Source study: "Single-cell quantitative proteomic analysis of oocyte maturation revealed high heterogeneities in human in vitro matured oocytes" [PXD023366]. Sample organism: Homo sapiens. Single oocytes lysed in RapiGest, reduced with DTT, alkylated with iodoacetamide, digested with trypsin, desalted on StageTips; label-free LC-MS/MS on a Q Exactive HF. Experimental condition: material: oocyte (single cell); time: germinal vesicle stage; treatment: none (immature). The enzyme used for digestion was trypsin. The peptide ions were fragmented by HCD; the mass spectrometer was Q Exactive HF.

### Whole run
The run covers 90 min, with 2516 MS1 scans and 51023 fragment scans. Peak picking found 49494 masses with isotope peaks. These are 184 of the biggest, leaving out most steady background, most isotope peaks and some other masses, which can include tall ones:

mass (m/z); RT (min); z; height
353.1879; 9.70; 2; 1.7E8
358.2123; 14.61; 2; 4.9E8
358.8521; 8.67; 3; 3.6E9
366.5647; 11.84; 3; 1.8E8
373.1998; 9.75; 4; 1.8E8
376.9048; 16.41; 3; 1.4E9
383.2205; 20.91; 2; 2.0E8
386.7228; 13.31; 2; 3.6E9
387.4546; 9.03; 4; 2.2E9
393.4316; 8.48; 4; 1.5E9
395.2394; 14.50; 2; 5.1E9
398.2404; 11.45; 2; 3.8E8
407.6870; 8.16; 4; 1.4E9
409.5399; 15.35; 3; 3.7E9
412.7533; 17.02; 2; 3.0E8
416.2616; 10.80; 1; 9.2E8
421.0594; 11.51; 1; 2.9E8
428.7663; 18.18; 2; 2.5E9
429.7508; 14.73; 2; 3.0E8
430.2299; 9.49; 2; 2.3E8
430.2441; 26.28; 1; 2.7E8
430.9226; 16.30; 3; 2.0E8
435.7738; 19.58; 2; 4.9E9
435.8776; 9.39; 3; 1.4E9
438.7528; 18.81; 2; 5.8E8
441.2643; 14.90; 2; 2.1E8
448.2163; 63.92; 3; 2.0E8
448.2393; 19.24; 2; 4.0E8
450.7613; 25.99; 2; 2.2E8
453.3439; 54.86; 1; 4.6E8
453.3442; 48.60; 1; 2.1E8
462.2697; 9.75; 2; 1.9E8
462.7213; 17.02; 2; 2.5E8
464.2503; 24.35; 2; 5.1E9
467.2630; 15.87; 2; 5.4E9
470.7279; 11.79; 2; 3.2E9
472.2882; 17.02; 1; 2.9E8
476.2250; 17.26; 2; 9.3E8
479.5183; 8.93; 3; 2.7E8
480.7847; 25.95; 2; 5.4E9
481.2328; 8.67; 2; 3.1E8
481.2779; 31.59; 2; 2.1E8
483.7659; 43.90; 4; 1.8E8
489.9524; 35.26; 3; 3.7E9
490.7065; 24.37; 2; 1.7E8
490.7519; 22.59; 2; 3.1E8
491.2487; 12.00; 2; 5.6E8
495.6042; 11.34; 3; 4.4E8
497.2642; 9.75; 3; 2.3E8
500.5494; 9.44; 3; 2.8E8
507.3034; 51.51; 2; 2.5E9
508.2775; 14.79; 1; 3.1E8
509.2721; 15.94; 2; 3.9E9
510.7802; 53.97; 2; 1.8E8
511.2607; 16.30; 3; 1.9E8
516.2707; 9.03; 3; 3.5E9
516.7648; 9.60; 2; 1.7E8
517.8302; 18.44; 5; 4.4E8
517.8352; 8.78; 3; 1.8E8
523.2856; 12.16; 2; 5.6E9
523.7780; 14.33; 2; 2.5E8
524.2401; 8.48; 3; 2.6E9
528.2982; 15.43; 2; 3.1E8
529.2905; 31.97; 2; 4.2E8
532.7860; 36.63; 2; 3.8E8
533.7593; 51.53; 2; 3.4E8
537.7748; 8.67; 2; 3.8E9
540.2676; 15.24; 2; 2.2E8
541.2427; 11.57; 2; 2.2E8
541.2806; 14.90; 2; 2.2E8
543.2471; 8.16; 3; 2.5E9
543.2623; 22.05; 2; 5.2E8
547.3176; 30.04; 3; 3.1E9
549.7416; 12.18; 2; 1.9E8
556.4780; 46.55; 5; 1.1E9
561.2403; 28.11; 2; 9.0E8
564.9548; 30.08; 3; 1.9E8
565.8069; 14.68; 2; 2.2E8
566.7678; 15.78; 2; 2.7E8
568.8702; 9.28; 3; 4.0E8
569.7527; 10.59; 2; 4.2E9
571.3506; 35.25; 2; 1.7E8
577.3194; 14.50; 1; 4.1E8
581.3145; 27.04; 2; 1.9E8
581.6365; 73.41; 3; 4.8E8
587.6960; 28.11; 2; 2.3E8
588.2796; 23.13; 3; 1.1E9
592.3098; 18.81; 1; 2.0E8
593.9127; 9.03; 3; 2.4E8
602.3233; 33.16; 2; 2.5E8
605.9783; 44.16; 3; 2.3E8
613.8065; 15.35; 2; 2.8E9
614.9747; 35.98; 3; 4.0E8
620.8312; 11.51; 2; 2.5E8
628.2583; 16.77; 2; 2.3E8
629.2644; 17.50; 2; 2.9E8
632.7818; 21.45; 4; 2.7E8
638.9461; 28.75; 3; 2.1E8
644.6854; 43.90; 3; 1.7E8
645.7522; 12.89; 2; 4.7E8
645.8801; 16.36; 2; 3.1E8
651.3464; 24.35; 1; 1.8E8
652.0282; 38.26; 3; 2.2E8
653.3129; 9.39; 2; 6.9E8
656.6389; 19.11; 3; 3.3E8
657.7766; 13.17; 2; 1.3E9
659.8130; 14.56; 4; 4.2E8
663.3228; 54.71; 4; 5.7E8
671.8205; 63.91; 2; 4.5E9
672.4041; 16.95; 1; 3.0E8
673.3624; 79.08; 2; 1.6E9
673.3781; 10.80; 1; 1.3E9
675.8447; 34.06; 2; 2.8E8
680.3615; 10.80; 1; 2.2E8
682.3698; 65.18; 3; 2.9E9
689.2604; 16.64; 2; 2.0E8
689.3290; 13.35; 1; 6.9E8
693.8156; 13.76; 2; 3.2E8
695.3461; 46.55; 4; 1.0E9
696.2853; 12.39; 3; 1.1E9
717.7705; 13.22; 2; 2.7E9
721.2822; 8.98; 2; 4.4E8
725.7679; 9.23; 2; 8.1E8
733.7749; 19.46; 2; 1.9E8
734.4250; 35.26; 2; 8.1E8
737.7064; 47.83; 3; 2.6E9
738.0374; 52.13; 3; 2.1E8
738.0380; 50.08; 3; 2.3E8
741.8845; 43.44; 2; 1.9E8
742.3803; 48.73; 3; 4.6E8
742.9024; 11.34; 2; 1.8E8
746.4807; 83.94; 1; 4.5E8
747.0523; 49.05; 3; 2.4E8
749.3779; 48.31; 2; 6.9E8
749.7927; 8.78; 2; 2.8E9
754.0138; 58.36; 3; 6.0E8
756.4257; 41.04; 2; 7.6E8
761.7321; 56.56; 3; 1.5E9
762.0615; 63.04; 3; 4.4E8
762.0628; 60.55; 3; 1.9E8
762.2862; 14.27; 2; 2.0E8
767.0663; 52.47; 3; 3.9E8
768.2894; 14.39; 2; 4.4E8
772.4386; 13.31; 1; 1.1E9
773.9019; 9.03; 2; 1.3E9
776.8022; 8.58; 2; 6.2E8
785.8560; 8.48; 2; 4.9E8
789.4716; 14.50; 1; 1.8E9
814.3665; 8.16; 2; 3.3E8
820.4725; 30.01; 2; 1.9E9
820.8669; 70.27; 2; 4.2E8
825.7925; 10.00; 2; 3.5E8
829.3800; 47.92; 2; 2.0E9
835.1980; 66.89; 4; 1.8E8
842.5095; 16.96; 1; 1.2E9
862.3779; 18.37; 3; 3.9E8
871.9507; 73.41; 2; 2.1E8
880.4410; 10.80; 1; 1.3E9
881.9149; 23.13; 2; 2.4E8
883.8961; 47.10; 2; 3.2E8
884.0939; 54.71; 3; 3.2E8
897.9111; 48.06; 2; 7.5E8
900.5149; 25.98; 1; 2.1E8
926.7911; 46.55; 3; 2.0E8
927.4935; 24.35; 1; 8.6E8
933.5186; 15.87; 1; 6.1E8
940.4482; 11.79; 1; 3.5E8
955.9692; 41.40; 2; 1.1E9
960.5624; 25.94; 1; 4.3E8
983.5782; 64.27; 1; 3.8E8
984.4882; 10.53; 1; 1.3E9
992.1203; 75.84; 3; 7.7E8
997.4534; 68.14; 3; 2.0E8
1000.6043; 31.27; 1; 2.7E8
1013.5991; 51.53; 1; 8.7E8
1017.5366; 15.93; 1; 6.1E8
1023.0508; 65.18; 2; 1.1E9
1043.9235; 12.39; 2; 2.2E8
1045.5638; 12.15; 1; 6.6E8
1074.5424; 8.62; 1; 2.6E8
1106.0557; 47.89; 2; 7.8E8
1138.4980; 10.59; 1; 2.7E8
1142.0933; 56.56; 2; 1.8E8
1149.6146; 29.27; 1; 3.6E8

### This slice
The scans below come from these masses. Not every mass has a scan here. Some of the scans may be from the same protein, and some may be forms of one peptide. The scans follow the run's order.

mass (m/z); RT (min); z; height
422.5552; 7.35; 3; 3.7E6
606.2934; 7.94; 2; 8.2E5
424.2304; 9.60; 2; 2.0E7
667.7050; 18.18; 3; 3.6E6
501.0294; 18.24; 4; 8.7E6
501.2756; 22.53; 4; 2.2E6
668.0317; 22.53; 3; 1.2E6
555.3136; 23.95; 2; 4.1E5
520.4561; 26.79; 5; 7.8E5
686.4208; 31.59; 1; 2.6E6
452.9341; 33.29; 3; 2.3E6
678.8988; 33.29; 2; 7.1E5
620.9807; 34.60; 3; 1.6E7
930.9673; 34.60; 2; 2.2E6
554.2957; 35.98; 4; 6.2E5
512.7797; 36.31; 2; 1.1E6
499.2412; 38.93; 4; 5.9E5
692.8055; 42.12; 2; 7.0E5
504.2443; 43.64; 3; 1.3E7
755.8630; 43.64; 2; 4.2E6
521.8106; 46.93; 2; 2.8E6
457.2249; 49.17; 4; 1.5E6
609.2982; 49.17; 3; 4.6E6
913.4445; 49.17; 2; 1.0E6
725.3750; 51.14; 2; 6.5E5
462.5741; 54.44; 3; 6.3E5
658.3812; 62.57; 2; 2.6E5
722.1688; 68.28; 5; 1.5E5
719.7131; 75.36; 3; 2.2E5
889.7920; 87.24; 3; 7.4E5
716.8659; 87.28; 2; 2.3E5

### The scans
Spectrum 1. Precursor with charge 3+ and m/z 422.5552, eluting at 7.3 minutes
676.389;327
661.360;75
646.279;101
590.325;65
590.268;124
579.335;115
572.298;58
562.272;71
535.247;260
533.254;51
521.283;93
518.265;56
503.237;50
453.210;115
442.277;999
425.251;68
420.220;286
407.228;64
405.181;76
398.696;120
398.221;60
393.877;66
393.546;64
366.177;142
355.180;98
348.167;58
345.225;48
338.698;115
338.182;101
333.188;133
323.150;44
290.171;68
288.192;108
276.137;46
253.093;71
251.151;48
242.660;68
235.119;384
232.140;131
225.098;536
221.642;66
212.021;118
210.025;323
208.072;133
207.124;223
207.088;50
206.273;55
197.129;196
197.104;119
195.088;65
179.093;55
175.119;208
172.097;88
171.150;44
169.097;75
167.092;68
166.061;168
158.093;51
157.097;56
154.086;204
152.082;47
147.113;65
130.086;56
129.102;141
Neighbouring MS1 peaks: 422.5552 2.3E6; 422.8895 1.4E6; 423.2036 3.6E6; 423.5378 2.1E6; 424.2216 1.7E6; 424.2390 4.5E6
Rank 1: SHLDHPHPAVR
Assignment confidence: 0.99
Peak annotations: 442.277 y4, 225.098 b2, 676.389 y6, 175.119 y1, 366.177 int. HLD, 590.268 b5, 197.104 a2, 453.210 b4, 579.335 y5, 338.698 y6++, 338.182 b3, 521.283 y9++, 562.272 a5, 425.251 y4-NH3, 290.171 y5++, 221.642 y4++, 393.877 y10+++ 13C, 407.228 y7++, 393.546 y10+++, 158.093 y1-NH3, 207.088 b2-H2O, 503.237 int. HLDH, 345.225 y3

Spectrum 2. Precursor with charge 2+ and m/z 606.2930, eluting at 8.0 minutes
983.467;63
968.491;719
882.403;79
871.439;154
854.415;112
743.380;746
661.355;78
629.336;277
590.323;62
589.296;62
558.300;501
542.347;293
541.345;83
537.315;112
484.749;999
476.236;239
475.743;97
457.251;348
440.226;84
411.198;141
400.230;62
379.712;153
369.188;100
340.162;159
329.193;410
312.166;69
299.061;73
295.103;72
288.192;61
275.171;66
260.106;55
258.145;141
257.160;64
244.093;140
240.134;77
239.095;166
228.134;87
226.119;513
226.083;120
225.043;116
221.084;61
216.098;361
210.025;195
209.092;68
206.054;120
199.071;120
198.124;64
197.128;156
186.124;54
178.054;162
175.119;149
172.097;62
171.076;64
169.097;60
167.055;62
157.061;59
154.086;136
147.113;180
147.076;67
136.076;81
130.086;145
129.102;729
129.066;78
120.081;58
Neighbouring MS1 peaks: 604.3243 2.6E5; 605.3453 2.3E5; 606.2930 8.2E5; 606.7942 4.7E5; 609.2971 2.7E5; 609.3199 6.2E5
Rank 1: NEPQNATGAPGR
Assignment confidence: 0.99
Peak annotations: 484.749 y10++, 743.380 y8, 968.491 y10, 226.119 int. PQ, 558.300 y6, 329.193 y3, 216.098 a2, 457.251 y5, 629.336 y7, 476.236 y10-NH3++, 340.162 int. PQN, 871.439 y9, 175.119 y1, 411.198 int. PQNA, 244.093 b2, 226.083 b2-H2O, 854.415 y9-NH3, 475.743 y10-H2O++, 440.226 y5-NH3, 129.066 int. GA, 312.166 y3-NH3, 198.124 int. PQ-CO, 400.230 y4, 169.097 int. AP

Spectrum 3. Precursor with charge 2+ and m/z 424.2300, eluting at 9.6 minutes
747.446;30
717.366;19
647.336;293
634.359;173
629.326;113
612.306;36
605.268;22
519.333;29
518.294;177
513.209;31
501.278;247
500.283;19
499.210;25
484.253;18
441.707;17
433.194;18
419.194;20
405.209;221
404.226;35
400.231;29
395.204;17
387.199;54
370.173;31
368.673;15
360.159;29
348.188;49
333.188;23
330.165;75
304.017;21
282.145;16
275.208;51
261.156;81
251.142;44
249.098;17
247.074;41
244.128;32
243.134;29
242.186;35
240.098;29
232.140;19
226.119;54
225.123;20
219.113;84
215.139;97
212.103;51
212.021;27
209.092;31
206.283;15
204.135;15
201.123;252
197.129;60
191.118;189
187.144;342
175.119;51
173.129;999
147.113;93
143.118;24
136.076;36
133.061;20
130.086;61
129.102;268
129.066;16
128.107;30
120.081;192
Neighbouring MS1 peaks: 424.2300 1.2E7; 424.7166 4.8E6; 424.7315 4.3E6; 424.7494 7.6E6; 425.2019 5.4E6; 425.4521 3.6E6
Rank 1: SLEIGSNK
Assignment confidence: 0.99
Peak annotations: 173.129 a2, 647.336 y6, 129.102 y1-H2O, 201.123 b2, 405.209 y4, 518.294 y5, 629.326 y6-H2O, 215.139 int. LE-CO, 147.113 y1, 261.156 y2, 330.165 b3, 130.086 y1-NH3, 387.199 y4-H2O, 348.188 y3, 244.128 y2-NH3, 243.134 int. LE, 225.123 int. LE-H2O, 500.283 y5-H2O

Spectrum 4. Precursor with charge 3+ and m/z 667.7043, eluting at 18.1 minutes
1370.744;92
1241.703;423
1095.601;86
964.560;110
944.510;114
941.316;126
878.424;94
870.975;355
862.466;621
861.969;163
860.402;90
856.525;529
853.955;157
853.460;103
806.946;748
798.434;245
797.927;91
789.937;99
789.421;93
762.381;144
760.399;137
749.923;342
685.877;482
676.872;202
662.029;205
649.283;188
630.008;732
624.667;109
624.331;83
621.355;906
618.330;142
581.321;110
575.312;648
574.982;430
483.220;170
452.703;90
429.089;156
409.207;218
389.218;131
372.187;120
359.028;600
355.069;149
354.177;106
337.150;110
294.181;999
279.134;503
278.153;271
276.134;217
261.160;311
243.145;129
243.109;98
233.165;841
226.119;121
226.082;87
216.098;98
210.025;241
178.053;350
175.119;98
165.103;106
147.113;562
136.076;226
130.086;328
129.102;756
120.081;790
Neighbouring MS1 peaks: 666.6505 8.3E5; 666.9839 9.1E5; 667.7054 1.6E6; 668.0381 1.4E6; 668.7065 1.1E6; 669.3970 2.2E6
Rank 1: IFQNKEPLIRPTASQMK
Assignment confidence: 0.99
Peak annotations: 621.355 y11++, 233.165 a2, 120.081 imm. F, 129.102 y1-H2O, 806.946 y14++, 630.008 y16+++, 147.113 y1, 685.877 y12++, 1241.703 y11, 870.975 y15++, 749.923 y13++, 130.086 y1-NH3, 261.160 b2, 278.153 y2, 276.134 int. FQ, 662.029 p-NH3+++, 676.872 y12-H2O++, 861.969 y15-H2O++, 762.381 y7, 760.399 b6, 389.218 b3, 243.145 int. NK, 372.187 int. NKE, 944.510 y16++, 354.177 int. NKE-H2O, 789.937 b14-NH3++, 216.098 int. SQ, 243.109 int. QN, 1370.744 y12

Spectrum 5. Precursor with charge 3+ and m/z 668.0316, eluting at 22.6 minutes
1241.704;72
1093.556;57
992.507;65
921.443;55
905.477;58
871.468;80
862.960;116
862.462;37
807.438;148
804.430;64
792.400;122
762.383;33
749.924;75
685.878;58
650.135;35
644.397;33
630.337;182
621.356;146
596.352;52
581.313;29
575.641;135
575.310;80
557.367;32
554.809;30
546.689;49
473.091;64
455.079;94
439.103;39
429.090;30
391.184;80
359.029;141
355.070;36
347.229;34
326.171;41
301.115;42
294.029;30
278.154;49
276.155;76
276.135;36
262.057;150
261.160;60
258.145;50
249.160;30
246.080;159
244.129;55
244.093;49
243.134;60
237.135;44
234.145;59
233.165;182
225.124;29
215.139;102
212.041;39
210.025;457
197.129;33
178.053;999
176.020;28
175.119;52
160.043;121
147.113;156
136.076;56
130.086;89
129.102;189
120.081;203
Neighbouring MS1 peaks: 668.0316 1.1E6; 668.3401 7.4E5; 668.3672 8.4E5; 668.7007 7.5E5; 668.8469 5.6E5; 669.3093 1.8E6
Relative to scan 4, this peptide measures about 0.98 Da heavier. Shared peaks include that scan's b2, y1, y2, y7, y11, y11++, y12++ and y13++. Moved by the same mass, divided by the ion's charge: scan 4's y14++ to 807.438, y15++ to 871.468, y16+++ to 630.337.
Rank 1: IFQN(deam)KEPLIRPTASQMK
Assignment confidence: 0.98
Peak annotations: 120.081 imm. F, 129.102 y1-H2O, 233.165 a2, 630.337 y16+++, 147.113 y1, 807.438 y14++, 621.356 y11++, 130.086 y1-NH3, 871.468 y15++, 749.924 y13++, 1241.704 y11, 261.160 b2, 685.878 y12++, 278.154 y2, 862.462 y15-H2O++, 762.383 y7, 581.313 y15+++

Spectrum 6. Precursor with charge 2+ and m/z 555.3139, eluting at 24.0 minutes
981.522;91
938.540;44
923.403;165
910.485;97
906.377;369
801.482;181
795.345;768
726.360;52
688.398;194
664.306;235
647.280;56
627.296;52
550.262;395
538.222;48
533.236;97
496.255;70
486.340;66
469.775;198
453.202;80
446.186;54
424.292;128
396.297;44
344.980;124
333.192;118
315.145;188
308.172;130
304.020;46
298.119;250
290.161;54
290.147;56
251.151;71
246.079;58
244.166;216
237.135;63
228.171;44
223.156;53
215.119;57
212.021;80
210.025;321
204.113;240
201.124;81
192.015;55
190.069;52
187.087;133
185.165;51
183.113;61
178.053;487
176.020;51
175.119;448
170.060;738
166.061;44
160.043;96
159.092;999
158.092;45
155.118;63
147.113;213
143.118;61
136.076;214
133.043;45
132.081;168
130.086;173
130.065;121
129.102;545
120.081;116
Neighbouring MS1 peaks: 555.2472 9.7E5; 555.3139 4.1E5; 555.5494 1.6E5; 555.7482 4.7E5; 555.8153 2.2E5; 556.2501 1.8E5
Rank 1: KAALVMYWK
Assignment confidence: 0.99
Peak annotations: 159.092 imm. W, 129.102 y1-H2O, 136.076 imm. Y, 147.113 y1, 130.086 y1-NH3, 333.192 y2, 910.485 y7, 981.522 y8, 496.255 y3, 183.113 b2-NH3, 627.296 y4, 726.360 y5
Probably co-isolated: WQMNPYDR (2+, m/z 555.25): 175.119 y1, 290.147 y2, 315.145 b2, 446.186 b3, 550.262 y4, 664.306 y5, 795.345 y6, 923.403 y7

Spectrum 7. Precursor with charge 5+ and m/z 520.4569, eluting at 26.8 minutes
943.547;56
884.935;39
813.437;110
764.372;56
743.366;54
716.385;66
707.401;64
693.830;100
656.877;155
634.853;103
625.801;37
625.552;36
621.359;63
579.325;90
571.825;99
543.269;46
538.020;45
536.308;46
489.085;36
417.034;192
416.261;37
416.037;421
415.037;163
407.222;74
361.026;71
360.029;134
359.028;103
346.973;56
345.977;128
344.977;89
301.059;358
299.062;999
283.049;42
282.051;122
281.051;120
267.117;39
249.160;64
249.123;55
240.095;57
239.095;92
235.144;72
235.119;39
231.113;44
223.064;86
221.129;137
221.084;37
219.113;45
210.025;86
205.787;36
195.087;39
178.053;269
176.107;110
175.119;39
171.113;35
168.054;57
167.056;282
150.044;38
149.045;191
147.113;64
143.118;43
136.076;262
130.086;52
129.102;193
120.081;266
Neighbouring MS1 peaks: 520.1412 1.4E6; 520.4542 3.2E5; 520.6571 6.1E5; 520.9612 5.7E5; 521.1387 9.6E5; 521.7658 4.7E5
Rank 1: VYMGHGGKPWVSDFSHPHYLAGR
Assignment confidence: 0.90
Peak annotations: 120.081 imm. F, 136.076 imm. Y, 813.437 y7, 693.830 y12++, 579.325 y5, 407.222 y7++, 235.144 a2, 716.385 y6, 743.366 y13++, 175.119 y1, 884.935 y15++, 416.261 y4

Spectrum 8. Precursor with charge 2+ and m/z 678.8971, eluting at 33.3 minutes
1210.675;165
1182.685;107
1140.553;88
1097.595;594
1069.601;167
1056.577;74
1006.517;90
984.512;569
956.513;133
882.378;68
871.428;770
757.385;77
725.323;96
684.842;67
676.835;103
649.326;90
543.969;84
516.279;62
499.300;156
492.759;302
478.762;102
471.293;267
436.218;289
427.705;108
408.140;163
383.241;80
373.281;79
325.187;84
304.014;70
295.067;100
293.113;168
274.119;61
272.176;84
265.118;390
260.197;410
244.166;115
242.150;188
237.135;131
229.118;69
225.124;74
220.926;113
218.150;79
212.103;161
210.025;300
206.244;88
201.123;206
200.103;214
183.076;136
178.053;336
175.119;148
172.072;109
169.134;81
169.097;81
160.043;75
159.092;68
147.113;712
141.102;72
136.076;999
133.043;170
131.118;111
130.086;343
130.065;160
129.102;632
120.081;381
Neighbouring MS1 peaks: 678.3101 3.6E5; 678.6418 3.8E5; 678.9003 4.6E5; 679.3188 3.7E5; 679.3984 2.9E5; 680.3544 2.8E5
Rank 1: ASREELANLLIK
Assignment confidence: 0.90
Peak annotations: 871.428 b8, 147.113 y1, 129.102 y1-H2O, 1097.595 b10, 984.512 b9, 260.197 y2, 130.086 y1-NH3, 492.759 b9++, 436.218 b8++, 1069.601 a10, 1210.675 b11, 956.513 a9, 427.705 b8-NH3++, 1182.685 a11, 373.281 y3, 757.385 b7

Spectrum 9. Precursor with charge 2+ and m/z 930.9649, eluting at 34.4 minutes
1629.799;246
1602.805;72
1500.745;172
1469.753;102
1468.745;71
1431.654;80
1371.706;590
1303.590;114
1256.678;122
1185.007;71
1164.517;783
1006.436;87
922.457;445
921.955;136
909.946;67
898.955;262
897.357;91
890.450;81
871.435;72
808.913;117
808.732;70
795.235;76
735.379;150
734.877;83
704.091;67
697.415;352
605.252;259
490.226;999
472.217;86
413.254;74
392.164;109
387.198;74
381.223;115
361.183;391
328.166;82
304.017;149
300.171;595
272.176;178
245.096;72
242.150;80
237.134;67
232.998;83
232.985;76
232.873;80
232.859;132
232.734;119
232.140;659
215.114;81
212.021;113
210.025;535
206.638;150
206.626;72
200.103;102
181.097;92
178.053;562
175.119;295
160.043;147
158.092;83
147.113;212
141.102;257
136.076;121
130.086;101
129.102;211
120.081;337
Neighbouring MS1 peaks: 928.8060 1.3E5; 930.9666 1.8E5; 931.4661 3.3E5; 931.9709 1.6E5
Rank 1: LWIQRPGIYEDEEGR
Assignment confidence: 0.99
Peak annotations: 490.226 y4, 1164.517 y10, 232.140 y2, 300.171 b2, 1371.706 b11, 922.457 p-NH3++, 361.183 y3, 697.415 b5, 175.119 y1, 605.252 y5, 1629.799 b13, 272.176 a2, 1500.745 b12, 921.955 p-H2O++, 1256.678 b10, 136.076 imm. Y, 1303.590 y11-NH3, 897.357 y7, 472.217 y4-H2O, 158.092 y1-NH3, 215.114 y2-NH3, 242.150 int. IQ, 1431.654 y12-NH3, 413.254 b3

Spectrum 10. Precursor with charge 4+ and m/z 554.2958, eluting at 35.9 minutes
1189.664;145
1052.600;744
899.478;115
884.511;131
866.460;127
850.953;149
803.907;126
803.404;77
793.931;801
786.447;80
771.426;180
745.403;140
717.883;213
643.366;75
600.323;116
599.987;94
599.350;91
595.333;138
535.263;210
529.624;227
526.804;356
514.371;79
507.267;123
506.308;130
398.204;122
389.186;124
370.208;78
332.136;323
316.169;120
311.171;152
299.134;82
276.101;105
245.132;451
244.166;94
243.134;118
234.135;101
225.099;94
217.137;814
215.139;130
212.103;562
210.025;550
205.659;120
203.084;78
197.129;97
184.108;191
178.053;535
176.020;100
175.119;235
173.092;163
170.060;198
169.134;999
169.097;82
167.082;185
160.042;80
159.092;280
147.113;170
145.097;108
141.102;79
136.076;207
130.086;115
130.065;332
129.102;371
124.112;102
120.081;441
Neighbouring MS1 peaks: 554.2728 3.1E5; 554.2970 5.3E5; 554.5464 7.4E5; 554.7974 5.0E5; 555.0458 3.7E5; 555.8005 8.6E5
Rank 1: LMATPNPSNVHPALGAHFIAR
Assignment confidence: 0.99
Peak annotations: 217.137 a2, 793.931 y15++, 1052.600 y10, 245.132 b2, 120.081 imm. F, 526.804 y10++, 175.119 y1, 529.624 y15+++, 535.263 int. PSNVH, 771.426 y7, 850.953 y16++, 1189.664 y11, 745.403 y14++, 595.333 y11++, 884.511 y8, 506.308 y4, 398.204 int. PSNV, 316.169 b3, 600.323 y17+++ 13C, 899.478 y17++, 599.987 y17+++, 299.134 int. NPS, 643.366 y5

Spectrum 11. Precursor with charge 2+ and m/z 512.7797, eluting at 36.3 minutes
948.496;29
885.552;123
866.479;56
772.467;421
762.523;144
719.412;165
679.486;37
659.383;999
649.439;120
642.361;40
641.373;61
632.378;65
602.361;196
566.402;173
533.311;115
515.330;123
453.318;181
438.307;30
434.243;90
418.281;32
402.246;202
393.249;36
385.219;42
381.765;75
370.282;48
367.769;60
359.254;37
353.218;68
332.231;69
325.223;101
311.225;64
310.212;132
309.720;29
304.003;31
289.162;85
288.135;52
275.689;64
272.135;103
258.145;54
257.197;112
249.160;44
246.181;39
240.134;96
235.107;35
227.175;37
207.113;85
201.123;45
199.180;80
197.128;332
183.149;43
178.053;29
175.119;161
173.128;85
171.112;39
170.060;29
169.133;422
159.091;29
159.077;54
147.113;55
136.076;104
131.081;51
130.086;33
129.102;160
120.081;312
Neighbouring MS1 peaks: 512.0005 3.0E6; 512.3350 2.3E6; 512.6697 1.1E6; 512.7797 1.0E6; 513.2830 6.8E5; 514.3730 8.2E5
Rank 1: ASFSVVGMVK
Assignment confidence: 0.99
Peak annotations: 120.081 imm. F, 719.412 y7, 129.102 y1-H2O, 533.311 y5, 434.243 y4, 632.378 y6, 866.479 y8, 147.113 y1, 159.077 b2, 288.135 b3-H2O, 131.081 a2, 246.181 y2, 130.086 y1-NH3
Probably co-isolated: KKPVPVLLGSLLNR (3+, m/z 512.00): 175.119 y1, 257.197 b2, 289.162 y2, 402.246 y3, 453.318 b4, 515.330 y4, 602.361 y5, 649.439 b6, 659.383 y6, 762.523 b7, 772.467 y7, 885.552 y8

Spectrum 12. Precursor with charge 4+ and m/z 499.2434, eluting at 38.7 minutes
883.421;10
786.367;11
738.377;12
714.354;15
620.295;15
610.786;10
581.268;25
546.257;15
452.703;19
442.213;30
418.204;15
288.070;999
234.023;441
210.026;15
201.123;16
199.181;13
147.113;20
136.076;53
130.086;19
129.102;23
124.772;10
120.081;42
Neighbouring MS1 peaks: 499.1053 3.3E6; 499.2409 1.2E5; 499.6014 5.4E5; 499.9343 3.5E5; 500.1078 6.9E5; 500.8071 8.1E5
Rank 1: LTHHMPLFYC(cam)LYENR
Assignment confidence: 0.60
Peak annotations: 136.076 imm. Y, 120.081 imm. F, 581.268 y4, 418.204 y3, 620.295 b5

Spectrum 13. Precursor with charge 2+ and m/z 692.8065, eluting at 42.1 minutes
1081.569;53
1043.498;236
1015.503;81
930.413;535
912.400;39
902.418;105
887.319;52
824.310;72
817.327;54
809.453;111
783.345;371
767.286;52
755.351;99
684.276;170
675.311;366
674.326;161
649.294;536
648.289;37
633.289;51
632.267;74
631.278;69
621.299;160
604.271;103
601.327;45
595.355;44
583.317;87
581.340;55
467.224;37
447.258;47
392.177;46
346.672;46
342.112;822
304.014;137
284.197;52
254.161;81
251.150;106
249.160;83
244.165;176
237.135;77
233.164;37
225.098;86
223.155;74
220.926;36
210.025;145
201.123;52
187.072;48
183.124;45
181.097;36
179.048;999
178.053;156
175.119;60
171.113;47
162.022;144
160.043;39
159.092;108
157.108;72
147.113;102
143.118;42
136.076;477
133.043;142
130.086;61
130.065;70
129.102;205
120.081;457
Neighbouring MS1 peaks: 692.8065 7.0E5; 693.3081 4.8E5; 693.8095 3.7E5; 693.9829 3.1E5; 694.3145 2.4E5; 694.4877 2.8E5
Rank 1: HISEGC(cam)VFIYC(cam)
Assignment confidence: 0.99
Peak annotations: 179.048 y1, 342.112 y2, 930.413 b8, 136.076 imm. Y, 120.081 imm. F, 783.345 b7, 1043.498 b9, 684.276 b6, 133.043 imm. C(cam), 251.150 b2, 902.418 a8, 755.351 a7, 1015.503 a9, 223.155 a2, 201.123 int. IS, 187.072 int. EG, 392.177 b7++, 912.400 b8-H2O, 467.224 b4

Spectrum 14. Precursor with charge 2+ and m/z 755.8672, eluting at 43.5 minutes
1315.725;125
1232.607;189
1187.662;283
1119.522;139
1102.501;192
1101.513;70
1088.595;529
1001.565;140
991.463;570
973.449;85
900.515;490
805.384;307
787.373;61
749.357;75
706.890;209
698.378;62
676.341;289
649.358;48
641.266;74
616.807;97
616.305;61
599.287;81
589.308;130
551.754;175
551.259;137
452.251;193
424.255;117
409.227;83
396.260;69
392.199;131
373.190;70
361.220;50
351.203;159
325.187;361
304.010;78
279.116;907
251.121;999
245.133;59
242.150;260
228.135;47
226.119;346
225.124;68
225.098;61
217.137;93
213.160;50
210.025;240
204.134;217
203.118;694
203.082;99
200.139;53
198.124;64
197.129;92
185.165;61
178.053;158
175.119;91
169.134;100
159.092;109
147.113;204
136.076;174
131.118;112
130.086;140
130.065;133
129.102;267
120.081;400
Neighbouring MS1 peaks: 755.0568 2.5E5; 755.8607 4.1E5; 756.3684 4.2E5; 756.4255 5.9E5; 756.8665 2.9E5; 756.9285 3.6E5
Rank 1: FMLQWESHTFGK
Assignment confidence: 0.90
Peak annotations: 251.121 a2, 279.116 b2, 991.463 y8, 120.081 imm. F, 805.384 y7, 676.341 y6, 129.102 y1-H2O, 242.150 int. LQ, 204.134 y2, 147.113 y1, 452.251 y4, 1102.501 y9-NH3, 1232.607 y10, 551.754 y9-NH3++, 351.203 y3, 130.086 y1-NH3, 1119.522 y9, 551.259 y9-H2O++, 392.199 b3, 589.308 y5, 159.092 imm. W, 616.807 y10++, 217.137 int. ML-CO, 973.449 y8-H2O, 373.190 int. MLQ, 1101.513 y9-H2O, 225.098 int. SH, 787.373 y7-H2O, 245.133 int. ML

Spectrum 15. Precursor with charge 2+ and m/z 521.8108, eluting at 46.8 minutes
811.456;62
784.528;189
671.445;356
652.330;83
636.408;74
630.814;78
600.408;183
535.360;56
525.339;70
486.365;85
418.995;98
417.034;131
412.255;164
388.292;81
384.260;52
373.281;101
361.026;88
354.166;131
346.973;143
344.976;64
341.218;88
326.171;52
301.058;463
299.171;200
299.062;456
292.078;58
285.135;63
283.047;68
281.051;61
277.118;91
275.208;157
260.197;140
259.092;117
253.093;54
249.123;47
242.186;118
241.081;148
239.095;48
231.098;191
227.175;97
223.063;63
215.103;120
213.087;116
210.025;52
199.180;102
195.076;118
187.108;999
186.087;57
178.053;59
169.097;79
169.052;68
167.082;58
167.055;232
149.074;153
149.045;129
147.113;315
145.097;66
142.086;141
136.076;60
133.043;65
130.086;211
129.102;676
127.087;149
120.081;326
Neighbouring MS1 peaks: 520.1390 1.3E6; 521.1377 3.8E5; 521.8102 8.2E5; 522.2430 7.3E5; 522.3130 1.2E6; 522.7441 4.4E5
Relative to scan 8, this peptide measures about 314.17 Da lighter. The peaks in common include that scan's y1, y2 and y3.
Rank 1: EELANLLIK
Assignment confidence: 0.99
Peak annotations: 129.102 y1-H2O, 671.445 y6, 147.113 y1, 130.086 y1-NH3, 299.171 int. LAN, 231.098 a2, 784.528 y7, 600.408 y5, 412.255 int. LANL, 241.081 b2-H2O, 260.197 y2, 354.166 b3-H2O, 242.186 y2-H2O, 259.092 b2, 373.281 y3, 341.218 int. NLL, 486.365 y4, 652.330 b6-H2O

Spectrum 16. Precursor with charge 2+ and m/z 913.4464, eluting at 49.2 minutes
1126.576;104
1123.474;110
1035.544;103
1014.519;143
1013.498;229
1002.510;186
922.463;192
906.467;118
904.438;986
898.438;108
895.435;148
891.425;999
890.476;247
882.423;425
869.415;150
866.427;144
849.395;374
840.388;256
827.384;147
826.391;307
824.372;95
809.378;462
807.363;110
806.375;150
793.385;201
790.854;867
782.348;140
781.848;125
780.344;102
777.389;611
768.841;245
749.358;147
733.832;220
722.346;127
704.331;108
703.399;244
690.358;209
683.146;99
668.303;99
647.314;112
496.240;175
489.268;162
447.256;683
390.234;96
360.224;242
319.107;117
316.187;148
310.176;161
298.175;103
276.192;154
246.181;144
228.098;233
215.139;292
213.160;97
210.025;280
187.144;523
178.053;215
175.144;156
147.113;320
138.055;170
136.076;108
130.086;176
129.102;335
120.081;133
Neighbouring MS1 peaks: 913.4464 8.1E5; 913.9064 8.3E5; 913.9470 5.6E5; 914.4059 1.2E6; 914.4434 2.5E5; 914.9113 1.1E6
Rank 1: TITLEVEPSDTIENVK with a potassium ion in place of a proton (+37.956 Da) (unlocalised)
Assignment confidence: 0.90
Peak annotations: 904.438 p-H2O++, 187.144 a2, 129.102 y1-H2O, 147.113 y1, 215.139 b2, 703.399 y6, 360.224 y3, 1002.510 y9, 130.086 y1-NH3, 489.268 y4, 806.375 y14++, 316.187 b3, 246.181 y2, 298.175 b3-H2O

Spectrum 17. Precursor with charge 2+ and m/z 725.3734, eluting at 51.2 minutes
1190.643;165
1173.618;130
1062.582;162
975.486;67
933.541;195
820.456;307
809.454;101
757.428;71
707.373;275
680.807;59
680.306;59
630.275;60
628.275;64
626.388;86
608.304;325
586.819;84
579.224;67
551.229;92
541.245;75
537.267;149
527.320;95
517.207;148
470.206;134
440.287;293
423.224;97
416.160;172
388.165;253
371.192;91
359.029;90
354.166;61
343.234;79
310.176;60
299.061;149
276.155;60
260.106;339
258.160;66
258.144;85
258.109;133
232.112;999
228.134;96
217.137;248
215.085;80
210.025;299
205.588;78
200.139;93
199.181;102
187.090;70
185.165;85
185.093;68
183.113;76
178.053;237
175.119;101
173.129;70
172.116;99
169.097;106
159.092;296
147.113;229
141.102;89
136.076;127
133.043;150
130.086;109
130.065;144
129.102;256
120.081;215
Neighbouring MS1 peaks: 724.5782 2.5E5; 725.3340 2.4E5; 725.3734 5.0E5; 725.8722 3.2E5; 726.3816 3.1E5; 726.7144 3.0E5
Rank 1: C(cam)VQELLVANFEK
Assignment confidence: 0.99
Peak annotations: 232.112 a2, 260.106 b2, 608.304 y5, 820.456 y7, 707.373 y6, 129.102 y1-H2O, 388.165 b3, 147.113 y1, 120.081 imm. F, 933.541 y8, 1190.643 y10, 1062.582 y9, 133.043 a1, 537.267 y4, 517.207 b4, 258.109 int. QE, 1173.618 y10-NH3, 130.086 y1-NH3, 423.224 y3, 228.134 int. VQ, 200.139 int. VQ-CO, 371.192 int. QEL, 258.144 y2-H2O, 586.819 y10-H2O++, 276.155 y2

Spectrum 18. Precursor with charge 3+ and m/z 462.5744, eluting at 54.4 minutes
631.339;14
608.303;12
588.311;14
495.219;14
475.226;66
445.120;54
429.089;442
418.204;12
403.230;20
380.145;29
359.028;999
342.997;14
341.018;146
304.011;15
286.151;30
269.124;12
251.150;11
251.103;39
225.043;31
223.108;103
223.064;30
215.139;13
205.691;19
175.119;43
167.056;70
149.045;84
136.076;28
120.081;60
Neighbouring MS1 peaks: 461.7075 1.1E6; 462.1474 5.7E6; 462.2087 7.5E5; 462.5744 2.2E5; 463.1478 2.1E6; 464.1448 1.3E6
Rank 1: IHEDIFDIIDR
Assignment confidence: 0.90
Peak annotations: 120.081 imm. F, 175.119 y1, 403.230 y3, 631.339 y5, 495.219 b4, 608.303 b5, 251.150 b2

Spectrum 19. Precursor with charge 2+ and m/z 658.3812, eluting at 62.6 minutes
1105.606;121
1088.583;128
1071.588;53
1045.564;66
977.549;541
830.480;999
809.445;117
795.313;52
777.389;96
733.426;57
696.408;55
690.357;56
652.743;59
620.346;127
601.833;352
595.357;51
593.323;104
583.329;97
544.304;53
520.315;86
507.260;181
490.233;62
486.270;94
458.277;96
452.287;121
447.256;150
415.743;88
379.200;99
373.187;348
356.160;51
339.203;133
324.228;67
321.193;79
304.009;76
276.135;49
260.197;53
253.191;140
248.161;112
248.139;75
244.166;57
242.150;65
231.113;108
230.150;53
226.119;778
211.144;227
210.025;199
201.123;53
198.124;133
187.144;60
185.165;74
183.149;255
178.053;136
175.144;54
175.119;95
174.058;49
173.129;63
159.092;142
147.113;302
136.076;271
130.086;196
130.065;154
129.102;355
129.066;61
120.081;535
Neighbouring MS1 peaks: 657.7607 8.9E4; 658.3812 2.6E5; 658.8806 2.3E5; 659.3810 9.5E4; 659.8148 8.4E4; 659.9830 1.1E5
Rank 1: LPQFPLIQMTK
Assignment confidence: 0.90
Peak annotations: 830.480 y7, 226.119 int. PQ, 977.549 y8, 120.081 imm. F, 129.102 y1-H2O, 601.833 y10++, 373.187 int. PQF, 147.113 y1, 183.149 a2, 211.144 b2, 130.086 y1-NH3, 507.260 y4, 198.124 int. PQ-CO, 339.203 b3, 1088.583 y9-NH3, 620.346 y5, 1105.606 y9, 452.287 int. PLIQ, 248.161 y2, 593.323 y10-NH3++, 379.200 y3, 583.329 b5, 458.277 a4, 486.270 b4, 415.743 y7++, 321.193 b3-H2O, 248.139 int. QF-CO, 324.228 int. PLI, 242.150 int. IQ, 490.233 y4-NH3, 733.426 y6, 696.408 b6, 544.304 y9-H2O++, 230.150 y2-H2O, 276.135 int. QF

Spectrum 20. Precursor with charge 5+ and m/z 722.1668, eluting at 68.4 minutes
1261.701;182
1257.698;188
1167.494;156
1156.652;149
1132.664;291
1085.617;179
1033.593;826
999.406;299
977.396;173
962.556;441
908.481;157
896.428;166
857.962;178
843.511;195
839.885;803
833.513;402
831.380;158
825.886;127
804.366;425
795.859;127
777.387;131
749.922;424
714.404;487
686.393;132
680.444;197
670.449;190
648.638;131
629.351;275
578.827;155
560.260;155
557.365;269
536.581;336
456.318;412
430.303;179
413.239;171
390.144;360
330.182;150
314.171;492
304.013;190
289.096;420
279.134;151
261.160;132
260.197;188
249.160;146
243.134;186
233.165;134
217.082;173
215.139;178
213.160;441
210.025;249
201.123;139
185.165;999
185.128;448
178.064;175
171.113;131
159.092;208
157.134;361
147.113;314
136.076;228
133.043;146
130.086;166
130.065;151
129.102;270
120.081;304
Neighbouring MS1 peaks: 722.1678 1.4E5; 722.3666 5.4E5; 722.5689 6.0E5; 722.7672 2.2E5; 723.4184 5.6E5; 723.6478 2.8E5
Rank 1: C(cam)QTPTDLHAHFLADALTSEAGLTANQYHLGLLK
Assignment confidence: 0.99
Peak annotations: 839.885 b15++, 714.404 y13++, 185.128 int. LA, 804.366 b14++, 749.922 y14++, 289.096 b2, 157.134 int. LA-CO, 390.144 b3, 536.581 b14+++, 147.113 y1, 120.081 imm. F, 629.351 y11++, 129.102 y1-H2O, 136.076 imm. Y, 680.444 y6, 843.511 y7, 260.197 y2, 1257.698 y11, 430.303 y4, 1085.617 y9, 857.962 y16++, 215.139 int. LT, 217.082 int. TD, 130.086 y1-NH3, 896.428 b16++, 831.380 b15-NH3++, 908.481 y17++, 578.827 y10++, 560.260 b15+++, 1156.652 y10, 133.043 a1, 233.165 int. FL-CO, 261.160 int. FL, 171.113 int. GL, 795.859 b14-NH3++

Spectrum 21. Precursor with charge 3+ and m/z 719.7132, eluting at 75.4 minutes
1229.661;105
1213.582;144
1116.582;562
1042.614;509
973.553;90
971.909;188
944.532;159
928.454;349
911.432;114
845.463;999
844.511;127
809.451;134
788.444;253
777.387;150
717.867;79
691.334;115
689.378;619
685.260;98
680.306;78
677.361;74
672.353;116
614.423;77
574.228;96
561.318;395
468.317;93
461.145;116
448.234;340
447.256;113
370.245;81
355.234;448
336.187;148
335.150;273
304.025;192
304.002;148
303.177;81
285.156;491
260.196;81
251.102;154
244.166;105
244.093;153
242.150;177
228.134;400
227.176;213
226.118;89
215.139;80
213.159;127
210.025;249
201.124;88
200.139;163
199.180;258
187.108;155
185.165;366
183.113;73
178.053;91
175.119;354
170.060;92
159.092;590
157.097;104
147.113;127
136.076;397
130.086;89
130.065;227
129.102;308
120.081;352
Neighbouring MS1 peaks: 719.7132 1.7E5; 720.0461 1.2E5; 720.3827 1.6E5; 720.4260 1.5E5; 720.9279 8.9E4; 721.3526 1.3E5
Rank 1: ILQIGC(cam)NEIGDVGVQLLC(cam)R
Assignment confidence: 0.99
Peak annotations: 845.463 y7, 689.378 y5, 1116.582 y10, 285.156 int. GVQ, 355.234 b3, 228.134 int. VQ, 561.318 y4, 175.119 y1, 928.454 b8, 448.234 y3, 129.102 int. VG-CO, 335.150 y2, 199.180 a2, 788.444 y6, 227.176 b2, 242.150 int. LQ, 200.139 int. VQ-CO, 944.532 y8, 244.093 int. NE, 1213.582 b11, 672.353 y5-NH3, 461.145 int. GC(cam)NE, 911.432 b8-NH3, 1229.661 y11, 157.097 int. VG, 468.317 b4

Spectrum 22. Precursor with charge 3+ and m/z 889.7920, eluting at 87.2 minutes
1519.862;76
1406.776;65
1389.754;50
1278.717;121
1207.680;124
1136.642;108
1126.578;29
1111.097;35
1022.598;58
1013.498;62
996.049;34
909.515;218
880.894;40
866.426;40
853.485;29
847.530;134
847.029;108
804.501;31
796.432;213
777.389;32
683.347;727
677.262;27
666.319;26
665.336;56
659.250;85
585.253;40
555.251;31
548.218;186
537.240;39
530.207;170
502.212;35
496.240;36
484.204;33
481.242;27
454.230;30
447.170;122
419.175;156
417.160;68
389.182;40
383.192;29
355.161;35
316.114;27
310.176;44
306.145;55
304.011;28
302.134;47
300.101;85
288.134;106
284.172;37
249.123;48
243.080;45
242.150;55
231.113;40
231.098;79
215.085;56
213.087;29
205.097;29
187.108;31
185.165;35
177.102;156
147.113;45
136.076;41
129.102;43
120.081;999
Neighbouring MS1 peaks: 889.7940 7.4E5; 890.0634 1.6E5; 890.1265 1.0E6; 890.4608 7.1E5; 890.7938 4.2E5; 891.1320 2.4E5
Rank 1: C(pyrocam)VGFTEADVSVLQAANILLPSNTHK
Assignment confidence: 0.75
Peak annotations: 120.081 imm. F, 683.347 y6, 909.515 y8, 796.432 y7, 548.218 b5, 530.207 b5-H2O, 177.102 int. GF-CO, 419.175 a4, 1207.680 y11, 447.170 b4, 1278.717 y12, 1136.642 y10, 288.134 int. GFT-H2O, 659.250 b6-H2O, 300.101 b3, 231.098 int. TE, 1519.862 y14, 417.160 int. TEAD, 1406.776 y13, 1022.598 y9, 215.085 a2, 665.336 y6-H2O, 306.145 int. GFT, 242.150 int. LQ, 1389.754 y13-NH3, 249.123 int. FT, 302.134 int. TEA, 243.080 b2, 147.113 y1, 129.102 y1-H2O, 231.113 int. FT-H2O, 537.240 int. PSNTH, 284.172 y2, 1111.097 y21++, 996.049 y19++, 187.108 int. VS, 853.485 y16++, 205.097 int. GF, 213.087 int. TE-H2O, 677.262 b6, 316.114 int. EAD, 666.319 y6-NH3

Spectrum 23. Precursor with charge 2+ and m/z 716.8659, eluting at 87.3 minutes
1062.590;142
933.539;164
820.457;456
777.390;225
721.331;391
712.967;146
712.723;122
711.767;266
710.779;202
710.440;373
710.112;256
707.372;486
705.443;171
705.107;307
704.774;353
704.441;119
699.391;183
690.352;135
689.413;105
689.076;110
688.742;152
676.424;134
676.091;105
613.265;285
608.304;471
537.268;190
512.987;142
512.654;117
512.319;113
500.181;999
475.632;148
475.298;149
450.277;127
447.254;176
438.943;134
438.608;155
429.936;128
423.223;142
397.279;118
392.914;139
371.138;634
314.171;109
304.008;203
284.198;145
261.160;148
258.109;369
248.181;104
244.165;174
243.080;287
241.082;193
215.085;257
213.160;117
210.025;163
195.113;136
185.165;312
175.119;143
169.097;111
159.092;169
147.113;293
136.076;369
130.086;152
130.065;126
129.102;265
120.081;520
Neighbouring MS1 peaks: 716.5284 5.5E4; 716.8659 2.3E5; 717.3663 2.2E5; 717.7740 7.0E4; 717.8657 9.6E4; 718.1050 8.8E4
Against scan 17, this peptide measures about 17.01 Da lighter. Shared peaks include that scan's y1, y3, y4, y5, y6, y7, y8 and y9. Shifted by that mass: that scan's b4 to 500.181.
Rank 1: C(pyrocam)VQELLVANFEK
Assignment confidence: 0.75
Peak annotations: 500.181 b4, 371.138 b3, 120.081 imm. F, 707.372 y6, 608.304 y5, 820.457 y7, 147.113 y1, 243.080 b2, 613.265 b5, 129.102 y1-H2O, 215.085 a2, 537.268 y4, 933.539 y8, 130.086 y1-NH3, 284.198 int. LVA, 1062.590 y9, 423.223 y3, 690.352 y6-NH3, 397.279 int. LLVA

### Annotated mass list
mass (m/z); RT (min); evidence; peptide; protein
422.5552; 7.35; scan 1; SHLDHPHPAVR; NLRP4
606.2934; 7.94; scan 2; NEPQNATGAPGR; RAB5C
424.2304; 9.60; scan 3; SLEIGSNK; NLRP11
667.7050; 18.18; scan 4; IFQNKEPLIRPTASQMK; NLRP11
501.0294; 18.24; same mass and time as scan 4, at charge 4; IFQNKEPLIRPTASQMK; NLRP11
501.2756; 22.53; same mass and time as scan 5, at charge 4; IFQN(deam)KEPLIRPTASQMK; NLRP11
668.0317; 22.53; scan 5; IFQN(deam)KEPLIRPTASQMK; NLRP11
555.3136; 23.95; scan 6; KAALVMYWK; WFS1
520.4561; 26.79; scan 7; VYMGHGGKPWVSDFSHPHYLAGR; CNDP2
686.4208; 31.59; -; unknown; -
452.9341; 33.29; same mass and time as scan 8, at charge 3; ASREELANLLIK; NLRP4
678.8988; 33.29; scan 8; ASREELANLLIK; NLRP4
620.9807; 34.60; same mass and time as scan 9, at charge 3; LWIQRPGIYEDEEGR; TCL1B
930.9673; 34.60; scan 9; LWIQRPGIYEDEEGR; TCL1B
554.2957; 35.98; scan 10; LMATPNPSNVHPALGAHFIAR; RBPMS2
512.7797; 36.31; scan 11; ASFSVVGMVK; WFS1
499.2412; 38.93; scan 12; LTHHMPLFYC(cam)LYENR (uncertain); NLRP11, if the peptide is right
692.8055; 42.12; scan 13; HISEGC(cam)VFIYC(cam); TXNDC17
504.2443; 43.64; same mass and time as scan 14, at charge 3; FMLQWESHTFGK; NLRP11
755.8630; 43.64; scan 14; FMLQWESHTFGK; NLRP11
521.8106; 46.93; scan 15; EELANLLIK; NLRP4
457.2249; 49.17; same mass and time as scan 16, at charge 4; TITLEVEPSDTIENVK and a potassium ion in place of a proton (+37.956 Da), position not fixed by the fragments; RPS27A (or a close relative)
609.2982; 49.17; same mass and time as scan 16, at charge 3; TITLEVEPSDTIENVK and a potassium ion in place of a proton (+37.956 Da), position not fixed by the fragments; RPS27A (or a close relative)
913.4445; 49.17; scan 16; TITLEVEPSDTIENVK + a potassium ion in place of a proton (+37.956 Da) (site open); RPS27A (or a close relative)
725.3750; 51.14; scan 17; C(cam)VQELLVANFEK; NLRP4
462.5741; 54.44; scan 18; IHEDIFDIIDR; TUBG1 (or a close relative)
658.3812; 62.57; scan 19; LPQFPLIQMTK; NLRP11
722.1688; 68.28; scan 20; C(cam)QTPTDLHAHFLADALTSEAGLTANQYHLGLLK; NLRP11
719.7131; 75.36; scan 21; ILQIGC(cam)NEIGDVGVQLLC(cam)R; NLRP4
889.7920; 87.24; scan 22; C(pyrocam)VGFTEADVSVLQAANILLPSNTHK (uncertain); NLRP11, if the peptide is right
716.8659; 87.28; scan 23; C(pyrocam)VQELLVANFEK (uncertain); NLRP4, if the peptide is right

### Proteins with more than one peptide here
- Scans 1, 8, 15, 17 and 21: 5 peptides of NACHT, LRR and PYD domains-containing protein 4 (NLRP4, Q96MN2). These scans cover residues 50-61, 468-490 and 868-886 of its 994 residues. Scan 23 may belong here too.
- Scans 3, 4, 5, 14, 19 and 20: 5 peptides of NACHT, LRR and PYD domains-containing protein 11 (NLRP11, P59045). These scans cover residues 39-49, 104-115, 363-395, 601-617 and 864-871 of its 1033 residues. Scans 12 and 22 may belong here too.
- Scans 6 and 11: 2 peptides of Wolframin (WFS1, O76024). These scans cover residues 178-186 and 616-625 of its 890 residues.